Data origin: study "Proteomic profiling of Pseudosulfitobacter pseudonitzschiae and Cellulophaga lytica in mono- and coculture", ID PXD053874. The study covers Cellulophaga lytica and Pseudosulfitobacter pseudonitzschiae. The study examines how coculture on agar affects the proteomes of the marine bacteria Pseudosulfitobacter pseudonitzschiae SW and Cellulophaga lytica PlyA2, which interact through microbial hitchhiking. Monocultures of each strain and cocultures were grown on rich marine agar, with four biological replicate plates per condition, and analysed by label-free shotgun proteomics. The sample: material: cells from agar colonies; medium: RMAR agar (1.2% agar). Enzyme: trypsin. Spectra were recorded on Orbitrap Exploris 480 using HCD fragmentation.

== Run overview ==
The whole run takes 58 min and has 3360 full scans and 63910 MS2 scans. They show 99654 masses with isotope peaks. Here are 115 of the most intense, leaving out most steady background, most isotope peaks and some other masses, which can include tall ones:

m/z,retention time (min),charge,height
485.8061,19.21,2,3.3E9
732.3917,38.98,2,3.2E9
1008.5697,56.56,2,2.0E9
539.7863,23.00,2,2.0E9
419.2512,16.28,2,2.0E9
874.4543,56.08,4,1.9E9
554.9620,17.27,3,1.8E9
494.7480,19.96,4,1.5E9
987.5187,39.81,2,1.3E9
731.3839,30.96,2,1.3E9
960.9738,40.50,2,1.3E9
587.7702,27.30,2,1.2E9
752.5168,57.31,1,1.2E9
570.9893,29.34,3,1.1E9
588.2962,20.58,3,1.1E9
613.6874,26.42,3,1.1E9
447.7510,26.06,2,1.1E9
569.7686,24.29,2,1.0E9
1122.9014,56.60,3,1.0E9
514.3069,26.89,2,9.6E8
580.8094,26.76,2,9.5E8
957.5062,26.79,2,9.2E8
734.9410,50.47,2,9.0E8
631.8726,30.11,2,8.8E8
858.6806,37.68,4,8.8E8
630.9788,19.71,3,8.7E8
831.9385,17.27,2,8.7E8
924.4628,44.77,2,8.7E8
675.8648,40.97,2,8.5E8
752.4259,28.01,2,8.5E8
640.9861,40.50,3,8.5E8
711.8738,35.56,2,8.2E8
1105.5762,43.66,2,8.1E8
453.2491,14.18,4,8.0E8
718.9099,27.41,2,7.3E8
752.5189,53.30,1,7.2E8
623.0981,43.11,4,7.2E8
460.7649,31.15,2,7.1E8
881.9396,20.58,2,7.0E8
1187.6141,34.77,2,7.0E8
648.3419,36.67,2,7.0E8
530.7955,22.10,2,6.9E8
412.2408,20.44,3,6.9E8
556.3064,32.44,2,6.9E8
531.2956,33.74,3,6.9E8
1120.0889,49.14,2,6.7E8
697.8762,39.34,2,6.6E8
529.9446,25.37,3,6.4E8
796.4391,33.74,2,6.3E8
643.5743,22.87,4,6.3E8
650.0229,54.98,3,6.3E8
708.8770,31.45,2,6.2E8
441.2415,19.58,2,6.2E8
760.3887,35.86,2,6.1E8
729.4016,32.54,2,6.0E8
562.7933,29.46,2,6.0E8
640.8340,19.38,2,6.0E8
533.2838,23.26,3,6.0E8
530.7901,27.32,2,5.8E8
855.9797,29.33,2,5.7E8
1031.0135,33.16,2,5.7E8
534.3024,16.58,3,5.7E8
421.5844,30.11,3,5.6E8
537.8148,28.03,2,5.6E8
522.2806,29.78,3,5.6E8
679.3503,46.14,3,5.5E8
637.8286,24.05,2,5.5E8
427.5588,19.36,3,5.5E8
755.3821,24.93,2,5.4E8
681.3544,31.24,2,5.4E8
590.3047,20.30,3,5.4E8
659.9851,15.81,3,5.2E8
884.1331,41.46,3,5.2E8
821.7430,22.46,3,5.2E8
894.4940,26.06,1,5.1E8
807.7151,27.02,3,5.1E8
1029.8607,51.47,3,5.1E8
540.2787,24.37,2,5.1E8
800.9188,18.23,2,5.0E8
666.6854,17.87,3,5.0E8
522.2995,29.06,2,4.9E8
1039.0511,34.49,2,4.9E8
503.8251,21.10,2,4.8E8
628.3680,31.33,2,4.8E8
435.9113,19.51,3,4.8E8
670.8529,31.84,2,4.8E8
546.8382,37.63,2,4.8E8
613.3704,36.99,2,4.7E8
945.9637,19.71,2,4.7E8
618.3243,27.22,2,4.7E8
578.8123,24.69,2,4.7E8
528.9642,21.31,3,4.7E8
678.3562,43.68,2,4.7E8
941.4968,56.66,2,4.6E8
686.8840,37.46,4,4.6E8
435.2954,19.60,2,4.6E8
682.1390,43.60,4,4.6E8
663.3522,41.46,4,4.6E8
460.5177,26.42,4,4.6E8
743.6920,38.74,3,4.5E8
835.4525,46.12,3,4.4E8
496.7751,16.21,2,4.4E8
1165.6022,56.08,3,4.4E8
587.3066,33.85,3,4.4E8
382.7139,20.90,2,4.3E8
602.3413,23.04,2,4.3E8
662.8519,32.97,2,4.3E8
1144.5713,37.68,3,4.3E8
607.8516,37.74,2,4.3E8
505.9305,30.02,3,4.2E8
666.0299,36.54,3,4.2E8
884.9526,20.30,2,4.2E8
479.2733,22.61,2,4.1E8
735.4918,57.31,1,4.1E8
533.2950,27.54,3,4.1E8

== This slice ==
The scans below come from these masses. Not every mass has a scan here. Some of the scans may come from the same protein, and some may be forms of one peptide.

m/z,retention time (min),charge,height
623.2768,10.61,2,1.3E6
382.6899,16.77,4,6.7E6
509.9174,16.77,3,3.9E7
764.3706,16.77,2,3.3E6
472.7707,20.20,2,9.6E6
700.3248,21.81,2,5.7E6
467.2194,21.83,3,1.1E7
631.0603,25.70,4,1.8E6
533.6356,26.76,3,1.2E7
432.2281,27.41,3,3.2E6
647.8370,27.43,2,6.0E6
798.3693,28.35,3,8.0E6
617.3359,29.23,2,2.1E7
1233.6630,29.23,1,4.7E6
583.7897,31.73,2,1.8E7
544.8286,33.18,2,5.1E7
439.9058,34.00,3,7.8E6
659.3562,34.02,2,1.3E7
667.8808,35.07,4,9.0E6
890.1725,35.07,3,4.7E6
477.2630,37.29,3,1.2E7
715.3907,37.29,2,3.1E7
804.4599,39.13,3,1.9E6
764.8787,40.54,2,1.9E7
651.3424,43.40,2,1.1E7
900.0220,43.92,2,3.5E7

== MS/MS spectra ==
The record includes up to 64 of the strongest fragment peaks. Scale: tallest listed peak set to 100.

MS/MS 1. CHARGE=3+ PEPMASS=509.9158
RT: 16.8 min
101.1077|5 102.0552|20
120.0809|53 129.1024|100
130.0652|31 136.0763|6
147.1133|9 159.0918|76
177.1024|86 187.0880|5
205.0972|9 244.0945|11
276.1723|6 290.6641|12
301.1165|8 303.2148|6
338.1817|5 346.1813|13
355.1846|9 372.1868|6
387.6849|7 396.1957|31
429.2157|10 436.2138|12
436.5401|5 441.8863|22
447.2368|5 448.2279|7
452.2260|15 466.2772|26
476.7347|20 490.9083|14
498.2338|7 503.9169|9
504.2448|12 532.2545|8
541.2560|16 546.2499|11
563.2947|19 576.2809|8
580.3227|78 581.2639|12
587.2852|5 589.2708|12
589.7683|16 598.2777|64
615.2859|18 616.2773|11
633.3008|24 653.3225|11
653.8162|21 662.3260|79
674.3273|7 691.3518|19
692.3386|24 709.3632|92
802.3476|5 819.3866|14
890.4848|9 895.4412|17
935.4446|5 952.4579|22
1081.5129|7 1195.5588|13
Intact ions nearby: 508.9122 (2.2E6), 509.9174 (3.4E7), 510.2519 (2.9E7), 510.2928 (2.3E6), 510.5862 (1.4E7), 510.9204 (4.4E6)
Best hit: GFKNEGWENYRK
Estimated probability: 99%
Source protein: Nitroreductase (Celly_2843, F0RBL0)
Ion assignments:
147.1133 → y1
303.2148 → y2
466.2772 → y3
580.3227 → y4
290.6641 → y4 2+
709.3632 → y5
355.1846 → y5 2+
895.4412 → y6
448.2279 → y6 2+
952.4579 → y7
476.7347 → y7 2+
1081.5129 → y8
541.2560 → y8 2+
1195.5588 → y9
598.2777 → y9 2+
662.3260 → y10 2+
441.8863 → y10 3+
490.9083 → y11 3+
205.0972 → b2
447.2368 → b4
576.2809 → b5
633.3008 → b6
819.3866 → b7
129.1024 → y1-H2O
563.2947 → y4-NH3
691.3518 → y5-H2O
692.3386 → y5-NH3
346.1813 → y5-H2O 2+
935.4446 → y7-NH3
532.2545 → y8-H2O 2+
589.2708 → y9-H2O 2+
589.7683 → y9-NH3 2+
653.3225 → y10-H2O 2+
653.8162 → y10-NH3 2+
187.0880 → b2-H2O
615.2859 → b6-H2O
616.2773 → b6-NH3
802.3476 → b7-NH3
177.1024 → a2
503.9169 → precursor-H2O 3+
504.2448 → precursor-NH3 3+
244.0945 → NE internal
276.1723 → FK internal
301.1165 → NEG internal
372.1868 → KNE internal
101.1077 → immonium K
102.0552 → immonium E
120.0809 → immonium F
136.0763 → immonium Y
159.0918 → immonium W

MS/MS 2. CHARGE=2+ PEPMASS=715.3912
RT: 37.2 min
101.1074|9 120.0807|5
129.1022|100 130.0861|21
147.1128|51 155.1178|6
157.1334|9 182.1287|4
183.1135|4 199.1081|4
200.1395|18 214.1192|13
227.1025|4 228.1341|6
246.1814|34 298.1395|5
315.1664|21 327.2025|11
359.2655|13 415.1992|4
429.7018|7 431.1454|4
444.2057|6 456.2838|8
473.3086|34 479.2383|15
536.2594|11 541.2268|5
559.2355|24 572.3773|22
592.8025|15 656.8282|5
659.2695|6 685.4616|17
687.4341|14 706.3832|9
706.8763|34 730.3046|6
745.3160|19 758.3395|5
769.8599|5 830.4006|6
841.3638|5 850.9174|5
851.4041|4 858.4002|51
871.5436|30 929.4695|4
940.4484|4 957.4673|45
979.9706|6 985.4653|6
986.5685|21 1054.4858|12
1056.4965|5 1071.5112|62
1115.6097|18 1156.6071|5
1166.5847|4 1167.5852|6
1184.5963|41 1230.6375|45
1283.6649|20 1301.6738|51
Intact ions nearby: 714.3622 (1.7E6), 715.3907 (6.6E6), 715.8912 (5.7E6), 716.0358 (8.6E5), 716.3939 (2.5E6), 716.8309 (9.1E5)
Best hit: KADEDWLVNLVK
Estimated probability: 99%
Source protein: Nitroreductase (Celly_2843, F0RBL0)
Ion assignments:
147.1128 → y1
246.1814 → y2
359.2655 → y3
473.3086 → y4
572.3773 → y5
685.4616 → y6
871.5436 → y7
986.5685 → y8
1115.6097 → y9
1230.6375 → y10
1301.6738 → y11
200.1395 → b2
315.1664 → b3
444.2057 → b4
559.2355 → b5
745.3160 → b6
858.4002 → b7
429.7018 → b7 2+
957.4673 → b8
479.2383 → b8 2+
1071.5112 → b9
536.2594 → b9 2+
1184.5963 → b10
592.8025 → b10 2+
1283.6649 → b11
129.1022 → y1-H2O
130.0861 → y1-NH3
456.2838 → y4-NH3
182.1287 → b2-H2O
183.1135 → b2-NH3
298.1395 → b3-NH3
541.2268 → b5-H2O
940.4484 → b8-NH3
1054.4858 → b9-NH3
1166.5847 → b10-H2O
101.1074 → a1
830.4006 → a7
929.4695 → a8
1156.6071 → a10
706.3832 → precursor-H2O 2+
706.8763 → precursor-NH3 2+
214.1192 → VN internal
228.1341 → NL internal
327.2025 → LVN internal
415.1992 → DWL internal

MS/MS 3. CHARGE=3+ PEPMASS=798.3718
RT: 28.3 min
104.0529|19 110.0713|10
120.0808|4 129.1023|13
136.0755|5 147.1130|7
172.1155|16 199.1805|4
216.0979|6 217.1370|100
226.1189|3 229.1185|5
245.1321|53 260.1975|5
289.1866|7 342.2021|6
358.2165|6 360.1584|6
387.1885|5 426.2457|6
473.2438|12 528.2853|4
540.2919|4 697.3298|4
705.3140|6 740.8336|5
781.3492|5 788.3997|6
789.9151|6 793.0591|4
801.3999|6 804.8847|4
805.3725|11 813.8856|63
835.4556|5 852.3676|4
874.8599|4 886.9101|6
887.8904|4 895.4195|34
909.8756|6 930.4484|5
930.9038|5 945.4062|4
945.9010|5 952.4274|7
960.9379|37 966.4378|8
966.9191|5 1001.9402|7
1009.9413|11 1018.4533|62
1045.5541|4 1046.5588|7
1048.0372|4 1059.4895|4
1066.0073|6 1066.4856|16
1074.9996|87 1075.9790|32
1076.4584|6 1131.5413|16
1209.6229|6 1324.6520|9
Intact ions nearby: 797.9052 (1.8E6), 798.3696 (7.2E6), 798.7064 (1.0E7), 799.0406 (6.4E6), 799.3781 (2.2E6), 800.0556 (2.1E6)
Best hit: MLLDMYPQRDAEENFNHAAK
Estimated probability: 99%
Source protein: Nitroreductase (Celly_2843, F0RBL0)
Ion assignments:
147.1130 → y1
289.1866 → y3
426.2457 → y4
540.2919 → y5
801.3999 → y7
930.4484 → y8
1059.4895 → y9
813.8856 → y14 2+
895.4195 → y15 2+
960.9379 → y16 2+
1018.4533 → y17 2+
1074.9996 → y18 2+
1131.5413 → y19 2+
245.1321 → b2
358.2165 → b3
473.2438 → b4
129.1023 → y1-H2O
804.8847 → y14-H2O 2+
805.3725 → y14-NH3 2+
886.9101 → y15-NH3 2+
952.4274 → y16-NH3 2+
1009.9413 → y17-NH3 2+
1066.4856 → y18-NH3 2+
217.1370 → a2
226.1189 → PQ internal
229.1185 → LD internal
342.2021 → LLD internal
360.1584 → LDM internal
697.3298 → PQRDAE internal
104.0529 → immonium M
110.0713 → immonium H
120.0808 → immonium F
136.0755 → immonium Y

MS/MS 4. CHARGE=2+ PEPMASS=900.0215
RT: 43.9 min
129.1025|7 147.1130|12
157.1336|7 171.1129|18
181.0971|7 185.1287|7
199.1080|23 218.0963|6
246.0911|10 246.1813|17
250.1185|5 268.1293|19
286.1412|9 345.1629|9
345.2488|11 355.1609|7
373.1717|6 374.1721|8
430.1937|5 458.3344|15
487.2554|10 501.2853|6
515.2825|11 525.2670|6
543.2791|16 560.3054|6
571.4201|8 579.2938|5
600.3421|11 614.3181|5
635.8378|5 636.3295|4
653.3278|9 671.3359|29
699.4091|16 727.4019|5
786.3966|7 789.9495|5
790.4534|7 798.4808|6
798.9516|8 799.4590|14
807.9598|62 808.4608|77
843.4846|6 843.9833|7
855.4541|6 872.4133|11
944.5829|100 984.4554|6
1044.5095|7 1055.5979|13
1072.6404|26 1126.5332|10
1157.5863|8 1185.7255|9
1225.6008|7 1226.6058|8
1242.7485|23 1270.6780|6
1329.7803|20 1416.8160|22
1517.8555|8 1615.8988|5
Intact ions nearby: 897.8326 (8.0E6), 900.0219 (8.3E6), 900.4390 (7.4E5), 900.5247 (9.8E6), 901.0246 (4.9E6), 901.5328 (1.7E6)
Best hit: LAPTSSGLQPFEILVVK
Estimated probability: 99%
Source protein: Nitroreductase (Celly_2843, F0RBL0)
Ion assignments:
147.1130 → y1
246.1813 → y2
345.2488 → y3
458.3344 → y4
571.4201 → y5
944.5829 → y8
1072.6404 → y9
1185.7255 → y10
1242.7485 → y11
1329.7803 → y12
1416.8160 → y13
1517.8555 → y14
807.9598 → y15 2+
843.4846 → y16 2+
185.1287 → b2
614.3181 → b7
727.4019 → b8
855.4541 → b9
129.1025 → y1-H2O
798.9516 → y15-H2O 2+
157.1336 → a2
699.4091 → a8
171.1129 → GL internal
181.0971 → PT-H2O internal
199.1080 → PT internal
268.1293 → PTS-H2O internal
286.1412 → PTS internal
373.1717 → PTSS internal
374.1721 → PFE internal
430.1937 → PTSSG internal
487.2554 → PFEI internal
543.2791 → PTSSGL internal
600.3421 → PFEIL internal
799.4590 → y15-H2O 2+ iso1
808.4608 → y15 2+ iso1
843.9833 → y16 2+ iso1

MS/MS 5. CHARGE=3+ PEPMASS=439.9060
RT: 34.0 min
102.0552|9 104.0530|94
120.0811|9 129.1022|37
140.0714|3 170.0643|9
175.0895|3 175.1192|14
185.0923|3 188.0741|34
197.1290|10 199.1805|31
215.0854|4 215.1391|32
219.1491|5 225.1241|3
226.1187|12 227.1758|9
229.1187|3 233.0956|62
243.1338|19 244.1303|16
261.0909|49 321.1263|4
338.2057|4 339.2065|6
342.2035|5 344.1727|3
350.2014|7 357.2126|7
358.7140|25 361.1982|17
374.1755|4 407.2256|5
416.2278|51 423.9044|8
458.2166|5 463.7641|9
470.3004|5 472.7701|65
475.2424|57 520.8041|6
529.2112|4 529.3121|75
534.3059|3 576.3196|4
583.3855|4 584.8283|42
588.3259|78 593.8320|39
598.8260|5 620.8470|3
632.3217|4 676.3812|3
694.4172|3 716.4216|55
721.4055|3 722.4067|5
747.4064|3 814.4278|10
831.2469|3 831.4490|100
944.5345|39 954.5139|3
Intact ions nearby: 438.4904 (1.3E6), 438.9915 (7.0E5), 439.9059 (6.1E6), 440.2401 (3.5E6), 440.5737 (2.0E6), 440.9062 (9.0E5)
Best hit: MELLDKLNWR
Estimated probability: 99%
Source protein: Nitroreductase (Celly_2843, F0RBL0)
Ion assignments:
175.1192 → y1
361.1982 → y2
475.2424 → y3
588.3259 → y4
716.4216 → y5
358.7140 → y5 2+
831.4490 → y6
416.2278 → y6 2+
944.5345 → y7
472.7701 → y7 2+
529.3121 → y8 2+
593.8320 → y9 2+
261.0909 → b2
374.1755 → b3
344.1727 → y2-NH3
458.2166 → y3-NH3
350.2014 → y5-NH3 2+
814.4278 → y6-NH3
407.2256 → y6-H2O 2+
463.7641 → y7-H2O 2+
520.8041 → y8-NH3 2+
584.8283 → y9-H2O 2+
233.0956 → a2
199.1805 → LL-CO internal
215.1391 → EL-CO internal
225.1241 → EL-H2O internal
227.1758 → LL internal
229.1187 → LD internal
243.1338 → EL internal
244.1303 → DK internal
342.2035 → LLD internal
357.2126 → LDK internal
470.3004 → LLDK internal
102.0552 → immonium E
104.0530 → immonium M

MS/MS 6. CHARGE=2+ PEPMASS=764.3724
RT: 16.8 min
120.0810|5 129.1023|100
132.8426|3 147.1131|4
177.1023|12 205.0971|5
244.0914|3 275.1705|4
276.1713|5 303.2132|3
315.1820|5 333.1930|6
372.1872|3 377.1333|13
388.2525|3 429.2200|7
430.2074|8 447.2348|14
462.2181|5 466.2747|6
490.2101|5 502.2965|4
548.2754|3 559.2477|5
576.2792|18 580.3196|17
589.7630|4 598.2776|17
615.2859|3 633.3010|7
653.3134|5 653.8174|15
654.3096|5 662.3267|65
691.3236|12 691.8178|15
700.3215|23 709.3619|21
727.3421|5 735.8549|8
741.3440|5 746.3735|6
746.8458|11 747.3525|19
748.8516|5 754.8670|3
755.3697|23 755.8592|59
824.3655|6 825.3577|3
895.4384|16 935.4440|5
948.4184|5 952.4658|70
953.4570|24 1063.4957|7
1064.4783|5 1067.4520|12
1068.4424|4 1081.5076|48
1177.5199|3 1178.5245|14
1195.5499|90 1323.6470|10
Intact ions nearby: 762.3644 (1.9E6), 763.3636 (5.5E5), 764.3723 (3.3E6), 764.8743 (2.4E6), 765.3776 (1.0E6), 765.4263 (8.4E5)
Same neutral mass as scan 1, at another charge and at about the same time. The peaks in common include scan 1's y4, y5, y6, y7, y8, y9, y9 2+ and y10 2+.
Best hit: GFKNEGWENYRK
Estimated probability: 99%
Source protein: Nitroreductase (Celly_2843, F0RBL0)
Ion assignments:
147.1131 → y1
303.2132 → y2
466.2747 → y3
580.3196 → y4
709.3619 → y5
895.4384 → y6
952.4658 → y7
1081.5076 → y8
1195.5499 → y9
598.2776 → y9 2+
1323.6470 → y10
662.3267 → y10 2+
735.8549 → y11 2+
205.0971 → b2
333.1930 → b3
447.2348 → b4
576.2792 → b5
633.3010 → b6
948.4184 → b8
691.3236 → b11 2+
129.1023 → y1-H2O
935.4440 → y7-NH3
1063.4957 → y8-H2O
1064.4783 → y8-NH3
1178.5245 → y9-NH3
589.7630 → y9-NH3 2+
653.3134 → y10-H2O 2+
653.8174 → y10-NH3 2+
727.3421 → y11-NH3 2+
315.1820 → b3-H2O
429.2200 → b4-H2O
430.2074 → b4-NH3
559.2477 → b5-NH3
615.2859 → b6-H2O
177.1023 → a2
755.3697 → precursor-H2O 2+
755.8592 → precursor-NH3 2+
244.0914 → NE internal
276.1713 → FK internal
372.1872 → KNE internal
120.0810 → immonium F

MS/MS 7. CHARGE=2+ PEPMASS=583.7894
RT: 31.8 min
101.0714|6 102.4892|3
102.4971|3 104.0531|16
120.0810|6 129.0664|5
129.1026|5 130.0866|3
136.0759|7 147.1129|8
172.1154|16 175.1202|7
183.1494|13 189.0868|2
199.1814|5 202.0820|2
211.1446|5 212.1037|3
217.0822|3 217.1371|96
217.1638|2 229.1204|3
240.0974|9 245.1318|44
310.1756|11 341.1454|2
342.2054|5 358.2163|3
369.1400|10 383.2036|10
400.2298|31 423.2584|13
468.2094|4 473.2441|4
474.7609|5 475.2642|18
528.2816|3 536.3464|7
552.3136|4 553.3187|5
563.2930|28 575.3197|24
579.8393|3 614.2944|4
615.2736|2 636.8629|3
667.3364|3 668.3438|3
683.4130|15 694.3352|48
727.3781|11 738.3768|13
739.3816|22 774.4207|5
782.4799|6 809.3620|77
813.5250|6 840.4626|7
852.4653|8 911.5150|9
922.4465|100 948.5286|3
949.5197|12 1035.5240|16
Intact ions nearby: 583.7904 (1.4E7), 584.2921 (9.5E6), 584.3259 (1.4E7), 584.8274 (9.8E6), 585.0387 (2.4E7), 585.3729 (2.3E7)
Relative to scan 3, this peptide measures about 1226.53 Da lighter. Recurring here: that scan's b2, b3 and b4.
Best hit: MLLDMYPQR
Estimated probability: 99%
Source protein: Nitroreductase (Celly_2843, F0RBL0)
Ion assignments:
175.1202 → y1
400.2298 → y3
563.2930 → y4
694.3352 → y5
809.3620 → y6
922.4465 → y7
1035.5240 → y8
245.1318 → b2
358.2163 → b3
473.2441 → b4
383.2036 → y3-NH3
217.1371 → a2
229.1204 → LD internal
342.2054 → LLD internal
101.0714 → immonium Q
104.0531 → immonium M
136.0759 → immonium Y
Likely also present: QQEVFILYK [z=2] - y1 147.1129, y2 310.1756, y3 423.2584, y4 536.3464, y5 683.4130, y6 782.4799

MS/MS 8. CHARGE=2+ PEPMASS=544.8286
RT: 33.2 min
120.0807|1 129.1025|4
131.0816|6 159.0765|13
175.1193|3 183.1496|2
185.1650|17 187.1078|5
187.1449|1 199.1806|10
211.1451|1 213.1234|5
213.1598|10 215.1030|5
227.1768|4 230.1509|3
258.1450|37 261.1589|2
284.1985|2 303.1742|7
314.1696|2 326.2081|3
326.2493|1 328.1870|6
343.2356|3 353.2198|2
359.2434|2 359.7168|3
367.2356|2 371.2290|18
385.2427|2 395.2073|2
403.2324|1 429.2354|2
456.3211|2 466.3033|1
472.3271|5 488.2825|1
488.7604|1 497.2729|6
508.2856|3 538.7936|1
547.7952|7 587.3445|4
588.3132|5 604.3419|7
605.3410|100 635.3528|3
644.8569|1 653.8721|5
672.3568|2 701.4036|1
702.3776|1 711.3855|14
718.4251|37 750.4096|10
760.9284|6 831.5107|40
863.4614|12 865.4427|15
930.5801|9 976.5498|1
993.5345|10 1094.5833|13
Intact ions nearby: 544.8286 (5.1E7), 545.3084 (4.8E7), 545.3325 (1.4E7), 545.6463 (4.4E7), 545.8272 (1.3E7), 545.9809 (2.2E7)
Best hit: SAVLLPLGYR
Estimated probability: 99%
Source protein: Nitroreductase (Celly_2843, F0RBL0)
Ion assignments:
175.1193 → y1
395.2073 → y3
508.2856 → y4
605.3410 → y5
303.1742 → y5 2+
718.4251 → y6
359.7168 → y6 2+
831.5107 → y7
930.5801 → y8
159.0765 → b2
258.1450 → b3
371.2290 → b4
588.3132 → y5-NH3
701.4036 → y6-NH3
353.2198 → b4-H2O
466.3033 → b5-H2O
131.0816 → a2
230.1509 → a3
343.2356 → a4
183.1496 → LP-CO internal
199.1806 → LL-CO internal
211.1451 → LP internal
227.1768 → LL internal
284.1985 → AVL internal
Likely also present: IVDVLTKDYDIIAR [z=3] - b2 213.1598, b3 328.1870, y3 359.2434, y4 472.3271, y6 750.4096, y7 865.4427, y8 993.5345, y9 1094.5833

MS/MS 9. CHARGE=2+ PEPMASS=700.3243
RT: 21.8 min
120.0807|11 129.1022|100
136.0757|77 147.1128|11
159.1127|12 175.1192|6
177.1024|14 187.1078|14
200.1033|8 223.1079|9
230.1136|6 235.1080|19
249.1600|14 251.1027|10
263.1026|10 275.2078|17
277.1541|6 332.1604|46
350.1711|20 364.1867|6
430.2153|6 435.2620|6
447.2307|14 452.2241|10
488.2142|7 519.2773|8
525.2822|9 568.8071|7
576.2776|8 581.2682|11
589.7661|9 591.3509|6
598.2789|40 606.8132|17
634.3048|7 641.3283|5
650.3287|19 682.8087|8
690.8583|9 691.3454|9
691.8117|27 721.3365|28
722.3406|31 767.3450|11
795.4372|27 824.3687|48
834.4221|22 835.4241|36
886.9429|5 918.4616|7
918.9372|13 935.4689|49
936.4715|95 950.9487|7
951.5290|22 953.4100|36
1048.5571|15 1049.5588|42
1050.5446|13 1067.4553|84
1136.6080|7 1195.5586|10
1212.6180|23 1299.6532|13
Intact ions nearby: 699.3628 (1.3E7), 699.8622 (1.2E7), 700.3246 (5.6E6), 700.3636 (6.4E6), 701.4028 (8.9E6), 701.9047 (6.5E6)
Against scan 1, the neutral mass is about 128.09 Da lighter. Recurring here: scan 1's b4 and b5. Moved by the same mass: that scan's y2 to 175.1192 (y1 here), y4 to 452.2241 (y3 here), y5 to 581.2682 (y4 here), y6 to 767.3450 (y5 here), y7 to 824.3687 (y6 here).
Best hit: GFKNEGWENYR
Estimated probability: 99%
Source protein: Nitroreductase (Celly_2843, F0RBL0)
Ion assignments:
175.1192 → y1
452.2241 → y3
581.2682 → y4
767.3450 → y5
824.3687 → y6
953.4100 → y7
1067.4553 → y8
1195.5586 → y9
598.2789 → y9 2+
447.2307 → b4
576.2776 → b5
589.7661 → y9-NH3 2+
177.1024 → a2
691.8117 → precursor-NH3 2+
120.0807 → immonium F
136.0757 → immonium Y
Likely also present: VSYLTLSDEDKK [z=2] - y1 147.1128, b2 187.1078, y2 275.2078, b3 350.1711, y4 519.2773, y5 634.3048, y6 721.3365, y7 834.4221, y8 935.4689, y9 1048.5571

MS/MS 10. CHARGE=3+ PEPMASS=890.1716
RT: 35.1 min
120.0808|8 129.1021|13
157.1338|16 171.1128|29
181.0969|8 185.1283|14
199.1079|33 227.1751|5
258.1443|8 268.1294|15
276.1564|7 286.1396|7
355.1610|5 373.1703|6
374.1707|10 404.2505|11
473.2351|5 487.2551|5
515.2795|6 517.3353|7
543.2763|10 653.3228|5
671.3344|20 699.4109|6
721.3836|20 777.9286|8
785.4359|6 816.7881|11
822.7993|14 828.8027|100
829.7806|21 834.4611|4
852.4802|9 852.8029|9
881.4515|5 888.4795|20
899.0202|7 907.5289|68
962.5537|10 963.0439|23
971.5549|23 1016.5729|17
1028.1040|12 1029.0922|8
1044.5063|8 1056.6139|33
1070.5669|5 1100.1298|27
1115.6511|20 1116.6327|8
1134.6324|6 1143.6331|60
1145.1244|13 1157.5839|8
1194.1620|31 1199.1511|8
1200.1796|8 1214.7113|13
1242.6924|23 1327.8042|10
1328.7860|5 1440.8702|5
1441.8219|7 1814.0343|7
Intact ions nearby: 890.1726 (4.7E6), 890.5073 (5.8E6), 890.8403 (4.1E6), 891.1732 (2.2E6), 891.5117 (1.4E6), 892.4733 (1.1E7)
Against scan 4, the neutral mass is about 869.46 Da heavier. Recurring here: scan 4's b2. Shifted by that mass: that scan's y1 to 1016.5729 (y8 here), y2 to 1115.6511 (y9 here), y3 to 1214.7113 (y10 here), y4 to 1327.8042 (y11 here), y5 to 1440.8702 (y12 here).
Best hit: LAPTSSGLQPFEILVVKNQEIKEK
Estimated probability: 99%
Source protein: Nitroreductase (Celly_2843, F0RBL0)
Ion assignments:
276.1564 → y2
404.2505 → y3
517.3353 → y4
888.4795 → y7
1016.5729 → y8
1115.6511 → y9
1214.7113 → y10
1327.8042 → y11
1440.8702 → y12
1814.0343 → y15
907.5289 → y15 2+
971.5549 → y16 2+
1028.1040 → y17 2+
1056.6139 → y18 2+
1100.1298 → y19 2+
1143.6331 → y20 2+
1194.1620 → y21 2+
1242.6924 → y22 2+
852.4802 → y23 3+
185.1283 → b2
129.1021 → y1-H2O
258.1443 → y2-H2O
899.0202 → y15-NH3 2+
962.5537 → y16-H2O 2+
963.0439 → y16-NH3 2+
1134.6324 → y20-H2O 2+
157.1338 → a2
171.1128 → GL internal
181.0969 → PT-H2O internal
199.1079 → PT internal
227.1751 → IL internal
268.1294 → PTS-H2O internal
286.1396 → PTS internal
373.1703 → PTSS internal
374.1707 → PFE internal
487.2551 → PFEI internal
543.2763 → PTSSGL internal
699.4109 → PFEILV internal
120.0808 → immonium F

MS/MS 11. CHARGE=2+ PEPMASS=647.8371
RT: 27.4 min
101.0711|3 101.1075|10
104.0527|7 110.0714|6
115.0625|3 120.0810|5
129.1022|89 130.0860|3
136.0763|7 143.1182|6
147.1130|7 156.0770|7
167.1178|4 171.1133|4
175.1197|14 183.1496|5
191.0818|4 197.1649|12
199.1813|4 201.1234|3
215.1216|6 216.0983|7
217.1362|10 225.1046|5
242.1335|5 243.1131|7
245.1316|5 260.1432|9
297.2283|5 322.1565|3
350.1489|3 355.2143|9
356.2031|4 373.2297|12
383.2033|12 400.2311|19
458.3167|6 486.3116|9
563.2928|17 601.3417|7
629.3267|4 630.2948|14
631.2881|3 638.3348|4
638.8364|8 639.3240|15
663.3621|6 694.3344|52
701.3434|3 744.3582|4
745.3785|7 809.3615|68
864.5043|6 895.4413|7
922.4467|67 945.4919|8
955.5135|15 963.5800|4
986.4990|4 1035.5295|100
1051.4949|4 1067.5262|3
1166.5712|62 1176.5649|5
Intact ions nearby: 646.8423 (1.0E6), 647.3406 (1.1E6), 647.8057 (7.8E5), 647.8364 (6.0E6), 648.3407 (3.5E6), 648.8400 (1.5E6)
Against scan 7, the neutral mass is about 128.10 Da heavier. Recurring here: that scan's y1, y3, y4, y5, y6, y7 and y8. Moved by the same mass: scan 7's b2 to 373.2297 (b3 here), b3 to 486.3116 (b4 here), b4 to 601.3417 (b5 here).
Best hit: KMLLDMYPQR
Estimated probability: 99%
Source protein: Nitroreductase (Celly_2843, F0RBL0)
Ion assignments:
175.1197 → y1
400.2311 → y3
563.2928 → y4
694.3344 → y5
809.3615 → y6
922.4467 → y7
1035.5295 → y8
1166.5712 → y9
260.1432 → b2
373.2297 → b3
486.3116 → b4
601.3417 → b5
895.4413 → b7
383.2033 → y3-NH3
242.1335 → b2-H2O
355.2143 → b3-H2O
356.2031 → b3-NH3
101.1075 → a1
458.3167 → a4
638.8364 → precursor-H2O 2+
639.3240 → precursor-NH3 2+
217.1362 → ML-CO internal
245.1316 → ML internal
101.0711 → immonium Q
104.0527 → immonium M
136.0763 → immonium Y

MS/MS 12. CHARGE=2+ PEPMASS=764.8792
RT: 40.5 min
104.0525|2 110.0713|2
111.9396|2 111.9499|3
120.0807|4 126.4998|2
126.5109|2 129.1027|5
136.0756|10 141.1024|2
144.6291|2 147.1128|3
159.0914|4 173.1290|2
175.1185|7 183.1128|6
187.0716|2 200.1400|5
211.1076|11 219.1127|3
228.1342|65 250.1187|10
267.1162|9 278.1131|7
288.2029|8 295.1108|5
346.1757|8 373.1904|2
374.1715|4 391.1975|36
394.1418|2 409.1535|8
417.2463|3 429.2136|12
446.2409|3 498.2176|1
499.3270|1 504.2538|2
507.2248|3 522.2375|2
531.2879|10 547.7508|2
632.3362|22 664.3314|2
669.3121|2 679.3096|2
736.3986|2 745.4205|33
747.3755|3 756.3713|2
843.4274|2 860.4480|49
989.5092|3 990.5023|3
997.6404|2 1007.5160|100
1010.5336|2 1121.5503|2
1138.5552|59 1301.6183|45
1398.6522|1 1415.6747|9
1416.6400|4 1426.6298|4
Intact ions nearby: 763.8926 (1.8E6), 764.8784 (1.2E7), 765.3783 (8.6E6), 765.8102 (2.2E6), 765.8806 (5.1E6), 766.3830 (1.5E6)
Best hit: INYMFDLTNEIR
Estimated probability: 99%
Source protein: Nitroreductase (Celly_2843, F0RBL0)
Ion assignments:
175.1185 → y1
288.2029 → y2
417.2463 → y3
531.2879 → y4
632.3362 → y5
745.4205 → y6
860.4480 → y7
1007.5160 → y8
1138.5552 → y9
1301.6183 → y10
1415.6747 → y11
228.1342 → b2
391.1975 → b3
522.2375 → b4
669.3121 → b5
843.4274 → y7-NH3
989.5092 → y8-H2O
211.1076 → b2-NH3
373.1904 → b3-H2O
374.1715 → b3-NH3
200.1400 → a2
250.1187 → NY-CO internal
267.1162 → YM-CO internal
278.1131 → NY internal
295.1108 → YM internal
394.1418 → MFD internal
409.1535 → NYM internal
507.2248 → MFDL internal
104.0525 → immonium M
120.0807 → immonium F
136.0756 → immonium Y

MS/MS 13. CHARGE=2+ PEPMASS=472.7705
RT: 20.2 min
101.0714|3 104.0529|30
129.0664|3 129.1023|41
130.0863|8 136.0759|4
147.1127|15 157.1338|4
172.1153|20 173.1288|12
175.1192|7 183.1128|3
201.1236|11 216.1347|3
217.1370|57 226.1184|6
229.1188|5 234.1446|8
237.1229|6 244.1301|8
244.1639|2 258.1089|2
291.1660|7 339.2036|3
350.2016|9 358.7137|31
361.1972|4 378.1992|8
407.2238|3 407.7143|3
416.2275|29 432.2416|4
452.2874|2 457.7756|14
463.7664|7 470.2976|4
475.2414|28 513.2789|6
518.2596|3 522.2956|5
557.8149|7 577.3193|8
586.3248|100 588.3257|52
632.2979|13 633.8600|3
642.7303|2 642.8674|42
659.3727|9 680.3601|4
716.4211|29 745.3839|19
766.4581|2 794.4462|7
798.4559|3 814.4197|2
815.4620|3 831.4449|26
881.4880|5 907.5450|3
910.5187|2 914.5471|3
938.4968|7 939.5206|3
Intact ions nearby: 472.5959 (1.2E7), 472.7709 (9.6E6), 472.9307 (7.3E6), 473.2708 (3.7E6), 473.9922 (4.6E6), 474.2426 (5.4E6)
Compared with scan 5, this peptide measures about 373.17 Da lighter. Recurring here: scan 5's y1, y2, y3, y4, y5, y5 2+, y6 and y6 2+.
Best hit: LDKLNWR
Estimated probability: 99%
Source protein: Nitroreductase (Celly_2843, F0RBL0)
Ion assignments:
175.1192 → y1
361.1972 → y2
475.2414 → y3
588.3257 → y4
716.4211 → y5
358.7137 → y5 2+
831.4449 → y6
416.2275 → y6 2+
229.1188 → b2
470.2976 → b4
350.2016 → y5-NH3 2+
814.4197 → y6-NH3
407.2238 → y6-H2O 2+
407.7143 → y6-NH3 2+
339.2036 → b3-H2O
452.2874 → b4-H2O
201.1236 → a2
463.7664 → precursor-H2O 2+

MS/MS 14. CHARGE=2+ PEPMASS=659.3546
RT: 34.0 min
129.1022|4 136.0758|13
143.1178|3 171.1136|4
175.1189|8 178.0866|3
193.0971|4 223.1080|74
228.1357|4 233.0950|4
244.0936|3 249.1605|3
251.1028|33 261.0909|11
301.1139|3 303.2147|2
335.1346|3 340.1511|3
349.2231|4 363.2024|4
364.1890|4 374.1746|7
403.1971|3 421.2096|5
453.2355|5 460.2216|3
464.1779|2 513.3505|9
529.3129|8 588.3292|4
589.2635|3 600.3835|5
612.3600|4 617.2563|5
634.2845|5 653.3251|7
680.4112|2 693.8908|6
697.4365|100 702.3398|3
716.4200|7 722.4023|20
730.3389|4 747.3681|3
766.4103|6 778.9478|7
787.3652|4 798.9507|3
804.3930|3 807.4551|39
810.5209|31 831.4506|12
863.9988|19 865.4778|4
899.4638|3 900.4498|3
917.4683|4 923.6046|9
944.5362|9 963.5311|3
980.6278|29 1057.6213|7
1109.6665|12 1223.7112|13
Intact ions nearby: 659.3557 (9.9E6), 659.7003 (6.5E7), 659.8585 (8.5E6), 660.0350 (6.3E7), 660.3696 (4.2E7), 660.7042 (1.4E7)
Same neutral mass as scan 5, at another charge and at about the same time. Shared peaks include scan 5's b2, b3, y1, y4, y5, y6, y7 and y8 2+.
Best hit: MELLDKLNWR
Estimated probability: 90%
Source protein: Nitroreductase (Celly_2843, F0RBL0)
Ion assignments:
175.1189 → y1
588.3292 → y4
716.4200 → y5
831.4506 → y6
944.5362 → y7
1057.6213 → y8
529.3129 → y8 2+
261.0909 → b2
374.1746 → b3
233.0950 → a2
Likely also present: SYIGLGYNEGLLPSPIKR [z=3] - b2 251.1028, y2 303.2147, b3 364.1890, b4 421.2096, y4 513.3505, y5 600.3835, y6 697.4365, y7 810.5209, y8 923.6046, y9 980.6278, y10 1109.6665, y11 1223.7112

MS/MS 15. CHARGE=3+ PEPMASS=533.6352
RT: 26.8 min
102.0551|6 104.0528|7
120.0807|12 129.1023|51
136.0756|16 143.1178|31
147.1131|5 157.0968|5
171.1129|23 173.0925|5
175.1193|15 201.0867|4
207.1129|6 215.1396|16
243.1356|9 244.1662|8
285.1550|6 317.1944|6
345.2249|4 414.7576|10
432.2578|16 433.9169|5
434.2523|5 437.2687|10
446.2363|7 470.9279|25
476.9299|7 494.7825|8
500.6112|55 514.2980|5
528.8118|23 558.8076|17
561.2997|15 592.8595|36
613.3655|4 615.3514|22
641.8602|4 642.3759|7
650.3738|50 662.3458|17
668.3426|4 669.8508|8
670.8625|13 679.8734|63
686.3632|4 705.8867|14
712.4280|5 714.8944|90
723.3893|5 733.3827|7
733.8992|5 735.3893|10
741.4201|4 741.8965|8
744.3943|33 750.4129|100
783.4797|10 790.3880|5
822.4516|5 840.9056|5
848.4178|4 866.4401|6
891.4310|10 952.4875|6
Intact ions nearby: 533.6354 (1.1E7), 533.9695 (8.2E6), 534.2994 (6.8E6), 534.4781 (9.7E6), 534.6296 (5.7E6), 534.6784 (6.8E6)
Best hit: VAEDKIDRIIEAAR
Estimated probability: 99%
Source protein: Nitroreductase (Celly_2843, F0RBL0)
Ion assignments:
175.1193 → y1
317.1944 → y3
446.2363 → y4
414.7576 → y7 2+
528.8118 → y9 2+
592.8595 → y10 2+
650.3738 → y11 2+
433.9169 → y11 3+
714.8944 → y12 2+
476.9299 → y12 3+
750.4129 → y13 2+
500.6112 → y13 3+
171.1129 → b2
641.8602 → b11 2+
705.8867 → y12-H2O 2+
741.8965 → y13-NH3 2+
143.1178 → a2
173.0925 → AE-CO internal
201.0867 → AE internal
215.1396 → IE-CO internal
243.1356 → IE internal
102.0551 → immonium E
434.2523 → y11 3+ iso1

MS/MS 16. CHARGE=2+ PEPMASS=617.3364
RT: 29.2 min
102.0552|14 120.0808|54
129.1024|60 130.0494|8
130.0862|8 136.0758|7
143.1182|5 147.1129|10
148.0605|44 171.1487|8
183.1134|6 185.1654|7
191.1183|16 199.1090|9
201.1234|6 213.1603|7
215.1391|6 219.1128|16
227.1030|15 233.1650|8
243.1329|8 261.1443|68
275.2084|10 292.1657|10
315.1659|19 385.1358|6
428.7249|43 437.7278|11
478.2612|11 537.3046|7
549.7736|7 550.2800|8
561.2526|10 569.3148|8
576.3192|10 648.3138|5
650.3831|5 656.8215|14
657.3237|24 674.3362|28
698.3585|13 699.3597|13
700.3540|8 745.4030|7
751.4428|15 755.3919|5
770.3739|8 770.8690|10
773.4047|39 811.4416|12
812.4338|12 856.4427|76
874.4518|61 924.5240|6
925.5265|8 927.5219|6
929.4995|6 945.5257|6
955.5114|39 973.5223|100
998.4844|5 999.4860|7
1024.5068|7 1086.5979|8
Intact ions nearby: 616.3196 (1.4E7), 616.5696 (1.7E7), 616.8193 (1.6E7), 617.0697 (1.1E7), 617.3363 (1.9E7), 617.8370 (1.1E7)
Best hit: KSTEDLVTVIE
Estimated probability: 99%
Source protein: Nitroreductase (Celly_2843, F0RBL0)
Ion assignments:
148.0605 → y1
261.1443 → y2
561.2526 → b5
674.3362 → b6
773.4047 → b7
874.4518 → b8
437.7278 → b8 2+
973.5223 → b9
1086.5979 → b10
130.0494 → y1-H2O
243.1329 → y2-H2O
199.1090 → b2-NH3
755.3919 → b7-H2O
856.4427 → b8-H2O
428.7249 → b8-H2O 2+
955.5114 → b9-H2O
478.2612 → b9-H2O 2+
945.5257 → a9
183.1134 → VT-H2O internal
185.1654 → LV-CO internal
201.1234 → VT internal
213.1603 → LV internal
102.0552 → immonium E

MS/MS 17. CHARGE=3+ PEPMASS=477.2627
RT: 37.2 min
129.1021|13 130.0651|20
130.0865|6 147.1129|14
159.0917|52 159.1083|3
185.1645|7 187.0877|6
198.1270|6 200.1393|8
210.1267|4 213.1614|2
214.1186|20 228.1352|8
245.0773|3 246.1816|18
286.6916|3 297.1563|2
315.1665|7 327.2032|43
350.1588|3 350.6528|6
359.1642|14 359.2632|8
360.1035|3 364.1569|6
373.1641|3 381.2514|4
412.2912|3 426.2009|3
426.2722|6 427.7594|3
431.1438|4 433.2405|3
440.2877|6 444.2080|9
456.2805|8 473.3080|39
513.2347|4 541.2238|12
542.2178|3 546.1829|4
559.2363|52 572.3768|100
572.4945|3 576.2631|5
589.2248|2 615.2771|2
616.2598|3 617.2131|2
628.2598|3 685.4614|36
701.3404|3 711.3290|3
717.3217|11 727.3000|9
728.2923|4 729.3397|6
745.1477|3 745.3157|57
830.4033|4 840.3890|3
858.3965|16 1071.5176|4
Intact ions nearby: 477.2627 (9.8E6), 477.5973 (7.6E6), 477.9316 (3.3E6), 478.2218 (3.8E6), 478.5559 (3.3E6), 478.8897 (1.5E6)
The same neutral mass as scan 2, in a different charge state and at about the same time. Recurring here: scan 2's b7, b9, y1, y2, y3, y4, y5 and y6.
Best hit: KADEDWLVNLVK
Estimated probability: 99%
Source protein: Nitroreductase (Celly_2843, F0RBL0)
Ion assignments:
147.1129 → y1
246.1816 → y2
359.2632 → y3
473.3080 → y4
572.3768 → y5
286.6916 → y5 2+
685.4614 → y6
200.1393 → b2
315.1665 → b3
444.2080 → b4
559.2363 → b5
745.3157 → b6
373.1641 → b6 2+
858.3965 → b7
1071.5176 → b9
129.1021 → y1-H2O
130.0865 → y1-NH3
456.2805 → y4-NH3
427.7594 → y7-NH3 2+
297.1563 → b3-H2O
426.2009 → b4-H2O
541.2238 → b5-H2O
727.3000 → b6-H2O
728.2923 → b6-NH3
364.1569 → b6-H2O 2+
840.3890 → b7-H2O
717.3217 → a6
830.4033 → a7
185.1645 → LV-CO internal
213.1614 → LV internal
214.1186 → VN internal
228.1352 → NL internal
245.0773 → DE internal
327.2032 → LVN internal
360.1035 → DED internal
426.2722 → VNLV internal
431.1438 → ADED internal
440.2877 → LVNL internal
546.1829 → DEDW internal
159.0917 → immonium W

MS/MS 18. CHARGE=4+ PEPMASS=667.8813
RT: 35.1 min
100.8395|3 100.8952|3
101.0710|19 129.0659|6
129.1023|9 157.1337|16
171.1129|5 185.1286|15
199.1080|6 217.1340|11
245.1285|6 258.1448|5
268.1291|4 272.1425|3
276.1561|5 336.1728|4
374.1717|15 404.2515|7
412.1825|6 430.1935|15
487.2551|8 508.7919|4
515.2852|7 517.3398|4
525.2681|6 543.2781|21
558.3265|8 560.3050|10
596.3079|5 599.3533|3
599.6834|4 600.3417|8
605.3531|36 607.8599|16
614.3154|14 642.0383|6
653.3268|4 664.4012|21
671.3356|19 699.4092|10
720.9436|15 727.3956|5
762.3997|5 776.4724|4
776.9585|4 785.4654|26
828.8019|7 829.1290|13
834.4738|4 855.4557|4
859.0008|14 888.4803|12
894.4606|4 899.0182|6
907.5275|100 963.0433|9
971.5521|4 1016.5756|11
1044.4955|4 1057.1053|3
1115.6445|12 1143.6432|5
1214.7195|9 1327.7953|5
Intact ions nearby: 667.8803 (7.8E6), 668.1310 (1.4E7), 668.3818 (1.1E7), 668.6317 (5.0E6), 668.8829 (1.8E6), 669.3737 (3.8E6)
Same neutral mass as scan 10, at another charge and at about the same time. Shared peaks include scan 10's y7, y8, y9, y10, y11, y15 2+, y16 2+ and y20 2+.
Best hit: LAPTSSGLQPFEILVVKNQEIKEK
Estimated probability: 99%
Source protein: Nitroreductase (Celly_2843, F0RBL0)
Ion assignments:
276.1561 → y2
404.2515 → y3
517.3398 → y4
888.4803 → y7
1016.5756 → y8
508.7919 → y8 2+
1115.6445 → y9
558.3265 → y9 2+
1214.7195 → y10
607.8599 → y10 2+
1327.7953 → y11
664.4012 → y11 2+
720.9436 → y12 2+
785.4654 → y13 2+
859.0008 → y14 2+
907.5275 → y15 2+
605.3531 → y15 3+
971.5521 → y16 2+
1143.6432 → y20 2+
828.8019 → y22 3+
185.1286 → b2
614.3154 → b7
727.3956 → b8
855.4557 → b9
129.1023 → y1-H2O
258.1448 → y2-H2O
776.9585 → y13-NH3 2+
899.0182 → y15-NH3 2+
963.0433 → y16-NH3 2+
596.3079 → b7-H2O
157.1337 → a2
699.4092 → a8
171.1129 → GL internal
199.1080 → PT internal
217.1340 → PF-CO internal
245.1285 → PF internal
374.1717 → PFE internal
430.1935 → PTSSG internal
487.2551 → PFEI internal
543.2781 → PTSSGL internal
600.3417 → PFEIL internal
101.0710 → immonium Q
829.1290 → y22 3+ iso1

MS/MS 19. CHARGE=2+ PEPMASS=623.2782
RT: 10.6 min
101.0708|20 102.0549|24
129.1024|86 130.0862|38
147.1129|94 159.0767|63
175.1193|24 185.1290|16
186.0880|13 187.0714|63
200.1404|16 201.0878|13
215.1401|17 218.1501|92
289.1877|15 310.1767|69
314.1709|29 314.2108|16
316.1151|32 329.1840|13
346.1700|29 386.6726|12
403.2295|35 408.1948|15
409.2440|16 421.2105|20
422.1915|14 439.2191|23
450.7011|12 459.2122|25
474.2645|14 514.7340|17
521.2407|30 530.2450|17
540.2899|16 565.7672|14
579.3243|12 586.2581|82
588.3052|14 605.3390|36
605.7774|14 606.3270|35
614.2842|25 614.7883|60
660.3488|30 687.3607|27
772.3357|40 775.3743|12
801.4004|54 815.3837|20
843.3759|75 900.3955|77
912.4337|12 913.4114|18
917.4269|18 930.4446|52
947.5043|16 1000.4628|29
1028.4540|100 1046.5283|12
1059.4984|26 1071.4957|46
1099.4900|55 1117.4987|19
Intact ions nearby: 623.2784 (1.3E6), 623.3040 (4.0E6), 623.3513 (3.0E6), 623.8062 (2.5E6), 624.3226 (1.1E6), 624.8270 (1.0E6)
Compared with scan 3, this peptide measures about 1147.55 Da lighter. Shared peaks include scan 3's y1, y3, y5, y7, y8 and y9.
Best hit: DAEENFNHAAK
Estimated probability: 98%
Source protein: Nitroreductase (Celly_2843, F0RBL0)
Ion assignments:
147.1129 → y1
218.1501 → y2
289.1877 → y3
540.2899 → y5
687.3607 → y6
801.4004 → y7
930.4446 → y8
1059.4984 → y9
530.2450 → y9 2+
565.7672 → y10 2+
187.0714 → b2
316.1151 → b3
129.1024 → y1-H2O
130.0862 → y1-NH3
200.1404 → y2-H2O
912.4337 → y8-H2O
913.4114 → y8-NH3
521.2407 → y9-H2O 2+
159.0767 → a2
102.0549 → immonium E
Likely also present: AQRDDWAGQAK [z=2] - y4 403.2295, y5 474.2645, b5 586.2581, y6 660.3488, b6 772.3357, y7 775.3743, b7 843.3759, b8 900.3955, b9 1028.4540, b10 1099.4900

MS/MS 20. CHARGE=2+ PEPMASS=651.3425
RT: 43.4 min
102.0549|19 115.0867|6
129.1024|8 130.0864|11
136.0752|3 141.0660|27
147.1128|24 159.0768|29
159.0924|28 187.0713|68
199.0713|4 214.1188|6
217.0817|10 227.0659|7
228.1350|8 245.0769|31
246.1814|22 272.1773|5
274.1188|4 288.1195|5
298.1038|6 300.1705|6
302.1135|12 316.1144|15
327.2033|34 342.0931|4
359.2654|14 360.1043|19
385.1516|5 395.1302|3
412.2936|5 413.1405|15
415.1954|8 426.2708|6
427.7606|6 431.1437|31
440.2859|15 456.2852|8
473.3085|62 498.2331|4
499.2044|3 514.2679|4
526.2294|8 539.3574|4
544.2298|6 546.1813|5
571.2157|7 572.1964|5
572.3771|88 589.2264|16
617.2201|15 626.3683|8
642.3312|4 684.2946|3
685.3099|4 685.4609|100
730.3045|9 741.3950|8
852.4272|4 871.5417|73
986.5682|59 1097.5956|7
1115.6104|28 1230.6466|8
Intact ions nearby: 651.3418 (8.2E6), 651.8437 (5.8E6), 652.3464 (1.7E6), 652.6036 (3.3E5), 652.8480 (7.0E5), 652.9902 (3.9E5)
Compared with scan 17, the neutral mass is about 128.10 Da lighter. The peaks in common include that scan's y1, y2, y3, y4, y5 and y6. Shifted by that mass: scan 17's b3 to 187.0713 (b2 here), b4 to 316.1144 (b3 here), b5 to 431.1437 (b4 here), b6 to 617.2201 (b5 here), b7 to 730.3045 (b6 here).
Best hit: ADEDWLVNLVK
Estimated probability: 99%
Source protein: Nitroreductase (Celly_2843, F0RBL0)
Ion assignments:
147.1128 → y1
246.1814 → y2
359.2654 → y3
473.3085 → y4
572.3771 → y5
685.4609 → y6
871.5417 → y7
986.5682 → y8
1115.6104 → y9
1230.6466 → y10
187.0713 → b2
316.1144 → b3
431.1437 → b4
617.2201 → b5
730.3045 → b6
129.1024 → y1-H2O
130.0864 → y1-NH3
456.2852 → y4-NH3
427.7606 → y7-NH3 2+
1097.5956 → y9-H2O
298.1038 → b3-H2O
159.0768 → a2
288.1195 → a3
589.2264 → a5
642.3312 → precursor-H2O 2+
214.1188 → VN internal
217.0817 → DE-CO internal
227.0659 → DE-H2O internal
228.1350 → NL internal
245.0769 → DE internal
272.1773 → WL-CO internal
274.1188 → DW-CO internal
300.1705 → WL internal
302.1135 → DW internal
327.2033 → LVN internal
342.0931 → DED-H2O internal
360.1043 → DED internal
415.1954 → DWL internal
426.2708 → VNLV internal
440.2859 → LVNL internal
514.2679 → DWLV internal
546.1813 → DEDW internal
102.0549 → immonium E
159.0924 → immonium W

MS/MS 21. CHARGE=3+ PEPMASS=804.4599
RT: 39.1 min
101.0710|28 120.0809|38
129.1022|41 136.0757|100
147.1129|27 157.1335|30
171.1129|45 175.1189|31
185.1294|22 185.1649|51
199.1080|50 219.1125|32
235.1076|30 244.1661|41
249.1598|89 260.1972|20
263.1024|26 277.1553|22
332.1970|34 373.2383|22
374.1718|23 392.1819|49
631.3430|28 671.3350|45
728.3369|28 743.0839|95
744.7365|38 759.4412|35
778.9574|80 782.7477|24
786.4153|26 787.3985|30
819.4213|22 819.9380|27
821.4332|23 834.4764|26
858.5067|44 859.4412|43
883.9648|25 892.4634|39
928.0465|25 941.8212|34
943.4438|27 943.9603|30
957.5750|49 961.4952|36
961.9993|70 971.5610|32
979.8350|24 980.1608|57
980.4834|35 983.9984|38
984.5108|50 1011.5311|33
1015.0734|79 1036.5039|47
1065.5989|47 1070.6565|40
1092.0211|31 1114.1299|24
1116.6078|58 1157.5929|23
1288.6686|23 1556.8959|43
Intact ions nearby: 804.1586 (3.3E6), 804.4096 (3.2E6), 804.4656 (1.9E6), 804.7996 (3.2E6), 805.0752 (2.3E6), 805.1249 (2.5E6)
Relative to scan 10, this peptide measures about 257.14 Da lighter. The peaks in common include that scan's b2. Moved by the same mass: that scan's y3 to 147.1129 (y1 here), y4 to 260.1972 (y2 here), y7 to 631.3430 (y5 here), y8 to 759.4412 (y6 here), y9 to 858.5067 (y7 here).
Best hit: LAPTSSGLQPFEILVVKNQEIK
Estimated probability: 99%
Source protein: Nitroreductase (Celly_2843, F0RBL0)
Ion assignments:
147.1129 → y1
260.1972 → y2
631.3430 → y5
759.4412 → y6
858.5067 → y7
957.5750 → y8
1070.6565 → y9
1556.8959 → y13
778.9574 → y13 2+
928.0465 → y16 2+
971.5610 → y17 2+
1015.0734 → y18 2+
1065.5989 → y19 2+
1114.1299 → y20 2+
743.0839 → y20 3+
185.1294 → b2
129.1022 → y1-H2O
834.4764 → y14-NH3 2+
157.1335 → a2
374.1718 → PFE internal
101.0710 → immonium Q
120.0809 → immonium F

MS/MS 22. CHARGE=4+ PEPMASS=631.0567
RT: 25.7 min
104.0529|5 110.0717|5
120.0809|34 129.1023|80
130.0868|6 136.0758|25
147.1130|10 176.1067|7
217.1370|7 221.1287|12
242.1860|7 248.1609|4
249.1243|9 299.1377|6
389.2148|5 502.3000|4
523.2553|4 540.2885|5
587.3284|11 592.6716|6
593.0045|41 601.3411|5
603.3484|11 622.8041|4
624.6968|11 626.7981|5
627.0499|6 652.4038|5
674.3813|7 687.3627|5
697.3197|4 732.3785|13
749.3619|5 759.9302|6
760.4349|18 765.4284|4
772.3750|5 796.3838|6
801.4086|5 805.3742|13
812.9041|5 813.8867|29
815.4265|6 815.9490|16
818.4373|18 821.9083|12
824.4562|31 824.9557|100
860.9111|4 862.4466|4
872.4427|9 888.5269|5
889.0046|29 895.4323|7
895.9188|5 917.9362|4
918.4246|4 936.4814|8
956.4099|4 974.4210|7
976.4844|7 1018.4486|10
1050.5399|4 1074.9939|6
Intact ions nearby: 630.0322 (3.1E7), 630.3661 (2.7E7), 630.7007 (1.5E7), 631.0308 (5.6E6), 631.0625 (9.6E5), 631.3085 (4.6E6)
Against scan 3, this peptide measures about 128.10 Da heavier. Recurring here: that scan's y1, y5, y7, y14 2+, y17 2+ and y18 2+. Shifted by that mass: scan 3's b4 to 601.3411 (b5 here).
Best hit: KMLLDMYPQRDAEENFNHAAK
Estimated probability: 99%
Source protein: Nitroreductase (Celly_2843, F0RBL0)
Ion assignments:
147.1130 → y1
540.2885 → y5
687.3627 → y6
801.4086 → y7
813.8867 → y14 2+
1018.4486 → y17 2+
1074.9939 → y18 2+
601.3411 → b5
732.3785 → b6
895.4323 → b7
796.3838 → b13 2+
860.9111 → b14 2+
917.9362 → b15 2+
129.1023 → y1-H2O
130.0868 → y1-NH3
523.2553 → y5-NH3
805.3742 → y14-NH3 2+
626.7981 → precursor-NH3 4+
104.0529 → immonium M
110.0717 → immonium H
120.0809 → immonium F
136.0758 → immonium Y
627.0499 → precursor-NH3 4+ iso1
Likely also present: FTVEGHTDSVGSATLNQK [z=3] - b2 249.1243, y3 389.2148, y4 502.3000, y5 603.3484, y6 674.3813, y8 818.4373, b9 974.4210

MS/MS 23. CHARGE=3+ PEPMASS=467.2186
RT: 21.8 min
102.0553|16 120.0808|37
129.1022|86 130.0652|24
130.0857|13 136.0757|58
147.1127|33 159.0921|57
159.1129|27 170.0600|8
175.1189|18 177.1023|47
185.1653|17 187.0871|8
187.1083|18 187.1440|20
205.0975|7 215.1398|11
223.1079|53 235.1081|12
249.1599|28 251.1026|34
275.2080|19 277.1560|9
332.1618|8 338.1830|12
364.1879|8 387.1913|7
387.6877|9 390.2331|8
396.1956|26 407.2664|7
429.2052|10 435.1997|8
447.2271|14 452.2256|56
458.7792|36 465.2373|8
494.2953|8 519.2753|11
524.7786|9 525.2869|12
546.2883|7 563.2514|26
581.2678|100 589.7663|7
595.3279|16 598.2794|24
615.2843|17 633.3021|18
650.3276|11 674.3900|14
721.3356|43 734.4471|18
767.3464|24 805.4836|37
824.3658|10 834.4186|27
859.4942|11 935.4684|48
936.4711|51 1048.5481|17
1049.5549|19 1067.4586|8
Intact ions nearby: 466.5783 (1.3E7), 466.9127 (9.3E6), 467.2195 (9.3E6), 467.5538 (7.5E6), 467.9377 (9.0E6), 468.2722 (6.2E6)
The same neutral mass as scan 9, in a different charge state and at about the same time. Recurring here: that scan's y1, y3, y4, y5, y6, y8 and y9 2+.
Best hit: GFKNEGWENYR
Estimated probability: 99%
Source protein: Nitroreductase (Celly_2843, F0RBL0)
Ion assignments:
175.1189 → y1
338.1830 → y2
452.2256 → y3
581.2678 → y4
767.3464 → y5
824.3658 → y6
1067.4586 → y8
598.2794 → y9 2+
205.0975 → b2
633.3021 → b6
435.1997 → y3-NH3
589.7663 → y9-NH3 2+
187.0871 → b2-H2O
615.2843 → b6-H2O
177.1023 → a2
102.0553 → immonium E
120.0808 → immonium F
136.0757 → immonium Y
159.0921 → immonium W
Likely also present: VSYLTLSDEDKK [z=3] - y1 147.1127, b2 187.1083, y2 275.2080, y3 390.2331, y4 519.2753, y6 721.3356, y7 834.4186, y8 935.4684, y9 1048.5481

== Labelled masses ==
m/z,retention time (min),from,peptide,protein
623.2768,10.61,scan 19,DAEENFNHAAK,Nitroreductase (F0RBL0)
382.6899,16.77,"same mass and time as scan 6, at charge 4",GFKNEGWENYRK,Nitroreductase (F0RBL0)
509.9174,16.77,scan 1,GFKNEGWENYRK,Nitroreductase (F0RBL0)
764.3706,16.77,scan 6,GFKNEGWENYRK,Nitroreductase (F0RBL0)
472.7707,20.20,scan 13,LDKLNWR,Nitroreductase (F0RBL0)
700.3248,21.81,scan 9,GFKNEGWENYR,Nitroreductase (F0RBL0)
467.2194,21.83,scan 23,GFKNEGWENYR,Nitroreductase (F0RBL0)
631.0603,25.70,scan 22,KMLLDMYPQRDAEENFNHAAK,Nitroreductase (F0RBL0)
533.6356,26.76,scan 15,VAEDKIDRIIEAAR,Nitroreductase (F0RBL0)
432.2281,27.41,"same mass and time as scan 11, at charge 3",KMLLDMYPQR,Nitroreductase (F0RBL0)
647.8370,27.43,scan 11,KMLLDMYPQR,Nitroreductase (F0RBL0)
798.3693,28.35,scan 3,MLLDMYPQRDAEENFNHAAK,Nitroreductase (F0RBL0)
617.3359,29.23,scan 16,KSTEDLVTVIE,Nitroreductase (F0RBL0)
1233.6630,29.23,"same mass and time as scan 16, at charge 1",KSTEDLVTVIE,Nitroreductase (F0RBL0)
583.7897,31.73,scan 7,MLLDMYPQR,Nitroreductase (F0RBL0)
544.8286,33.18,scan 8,SAVLLPLGYR,Nitroreductase (F0RBL0)
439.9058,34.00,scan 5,MELLDKLNWR,Nitroreductase (F0RBL0)
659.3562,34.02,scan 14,MELLDKLNWR,Nitroreductase (F0RBL0)
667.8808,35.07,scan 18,LAPTSSGLQPFEILVVKNQEIKEK,Nitroreductase (F0RBL0)
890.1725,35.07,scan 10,LAPTSSGLQPFEILVVKNQEIKEK,Nitroreductase (F0RBL0)
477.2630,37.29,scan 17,KADEDWLVNLVK,Nitroreductase (F0RBL0)
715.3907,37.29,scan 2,KADEDWLVNLVK,Nitroreductase (F0RBL0)
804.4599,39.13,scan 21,LAPTSSGLQPFEILVVKNQEIK,Nitroreductase (F0RBL0)
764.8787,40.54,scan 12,INYMFDLTNEIR,Nitroreductase (F0RBL0)
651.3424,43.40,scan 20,ADEDWLVNLVK,Nitroreductase (F0RBL0)
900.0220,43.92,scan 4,LAPTSSGLQPFEILVVK,Nitroreductase (F0RBL0)

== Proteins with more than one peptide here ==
- Scans 1, 2, 3, 4, 5, 6, 7, 8, 9, 10, 11, 12, 13, 14, 15, 16, 17, 18, 19, 20, 21, 22 and 23: 18 peptides of Nitroreductase (Celly_2843, F0RBL0). These scans cover residues 1-10, 21-58, 89-132, 176-197 and 200-210 of its 210 residues.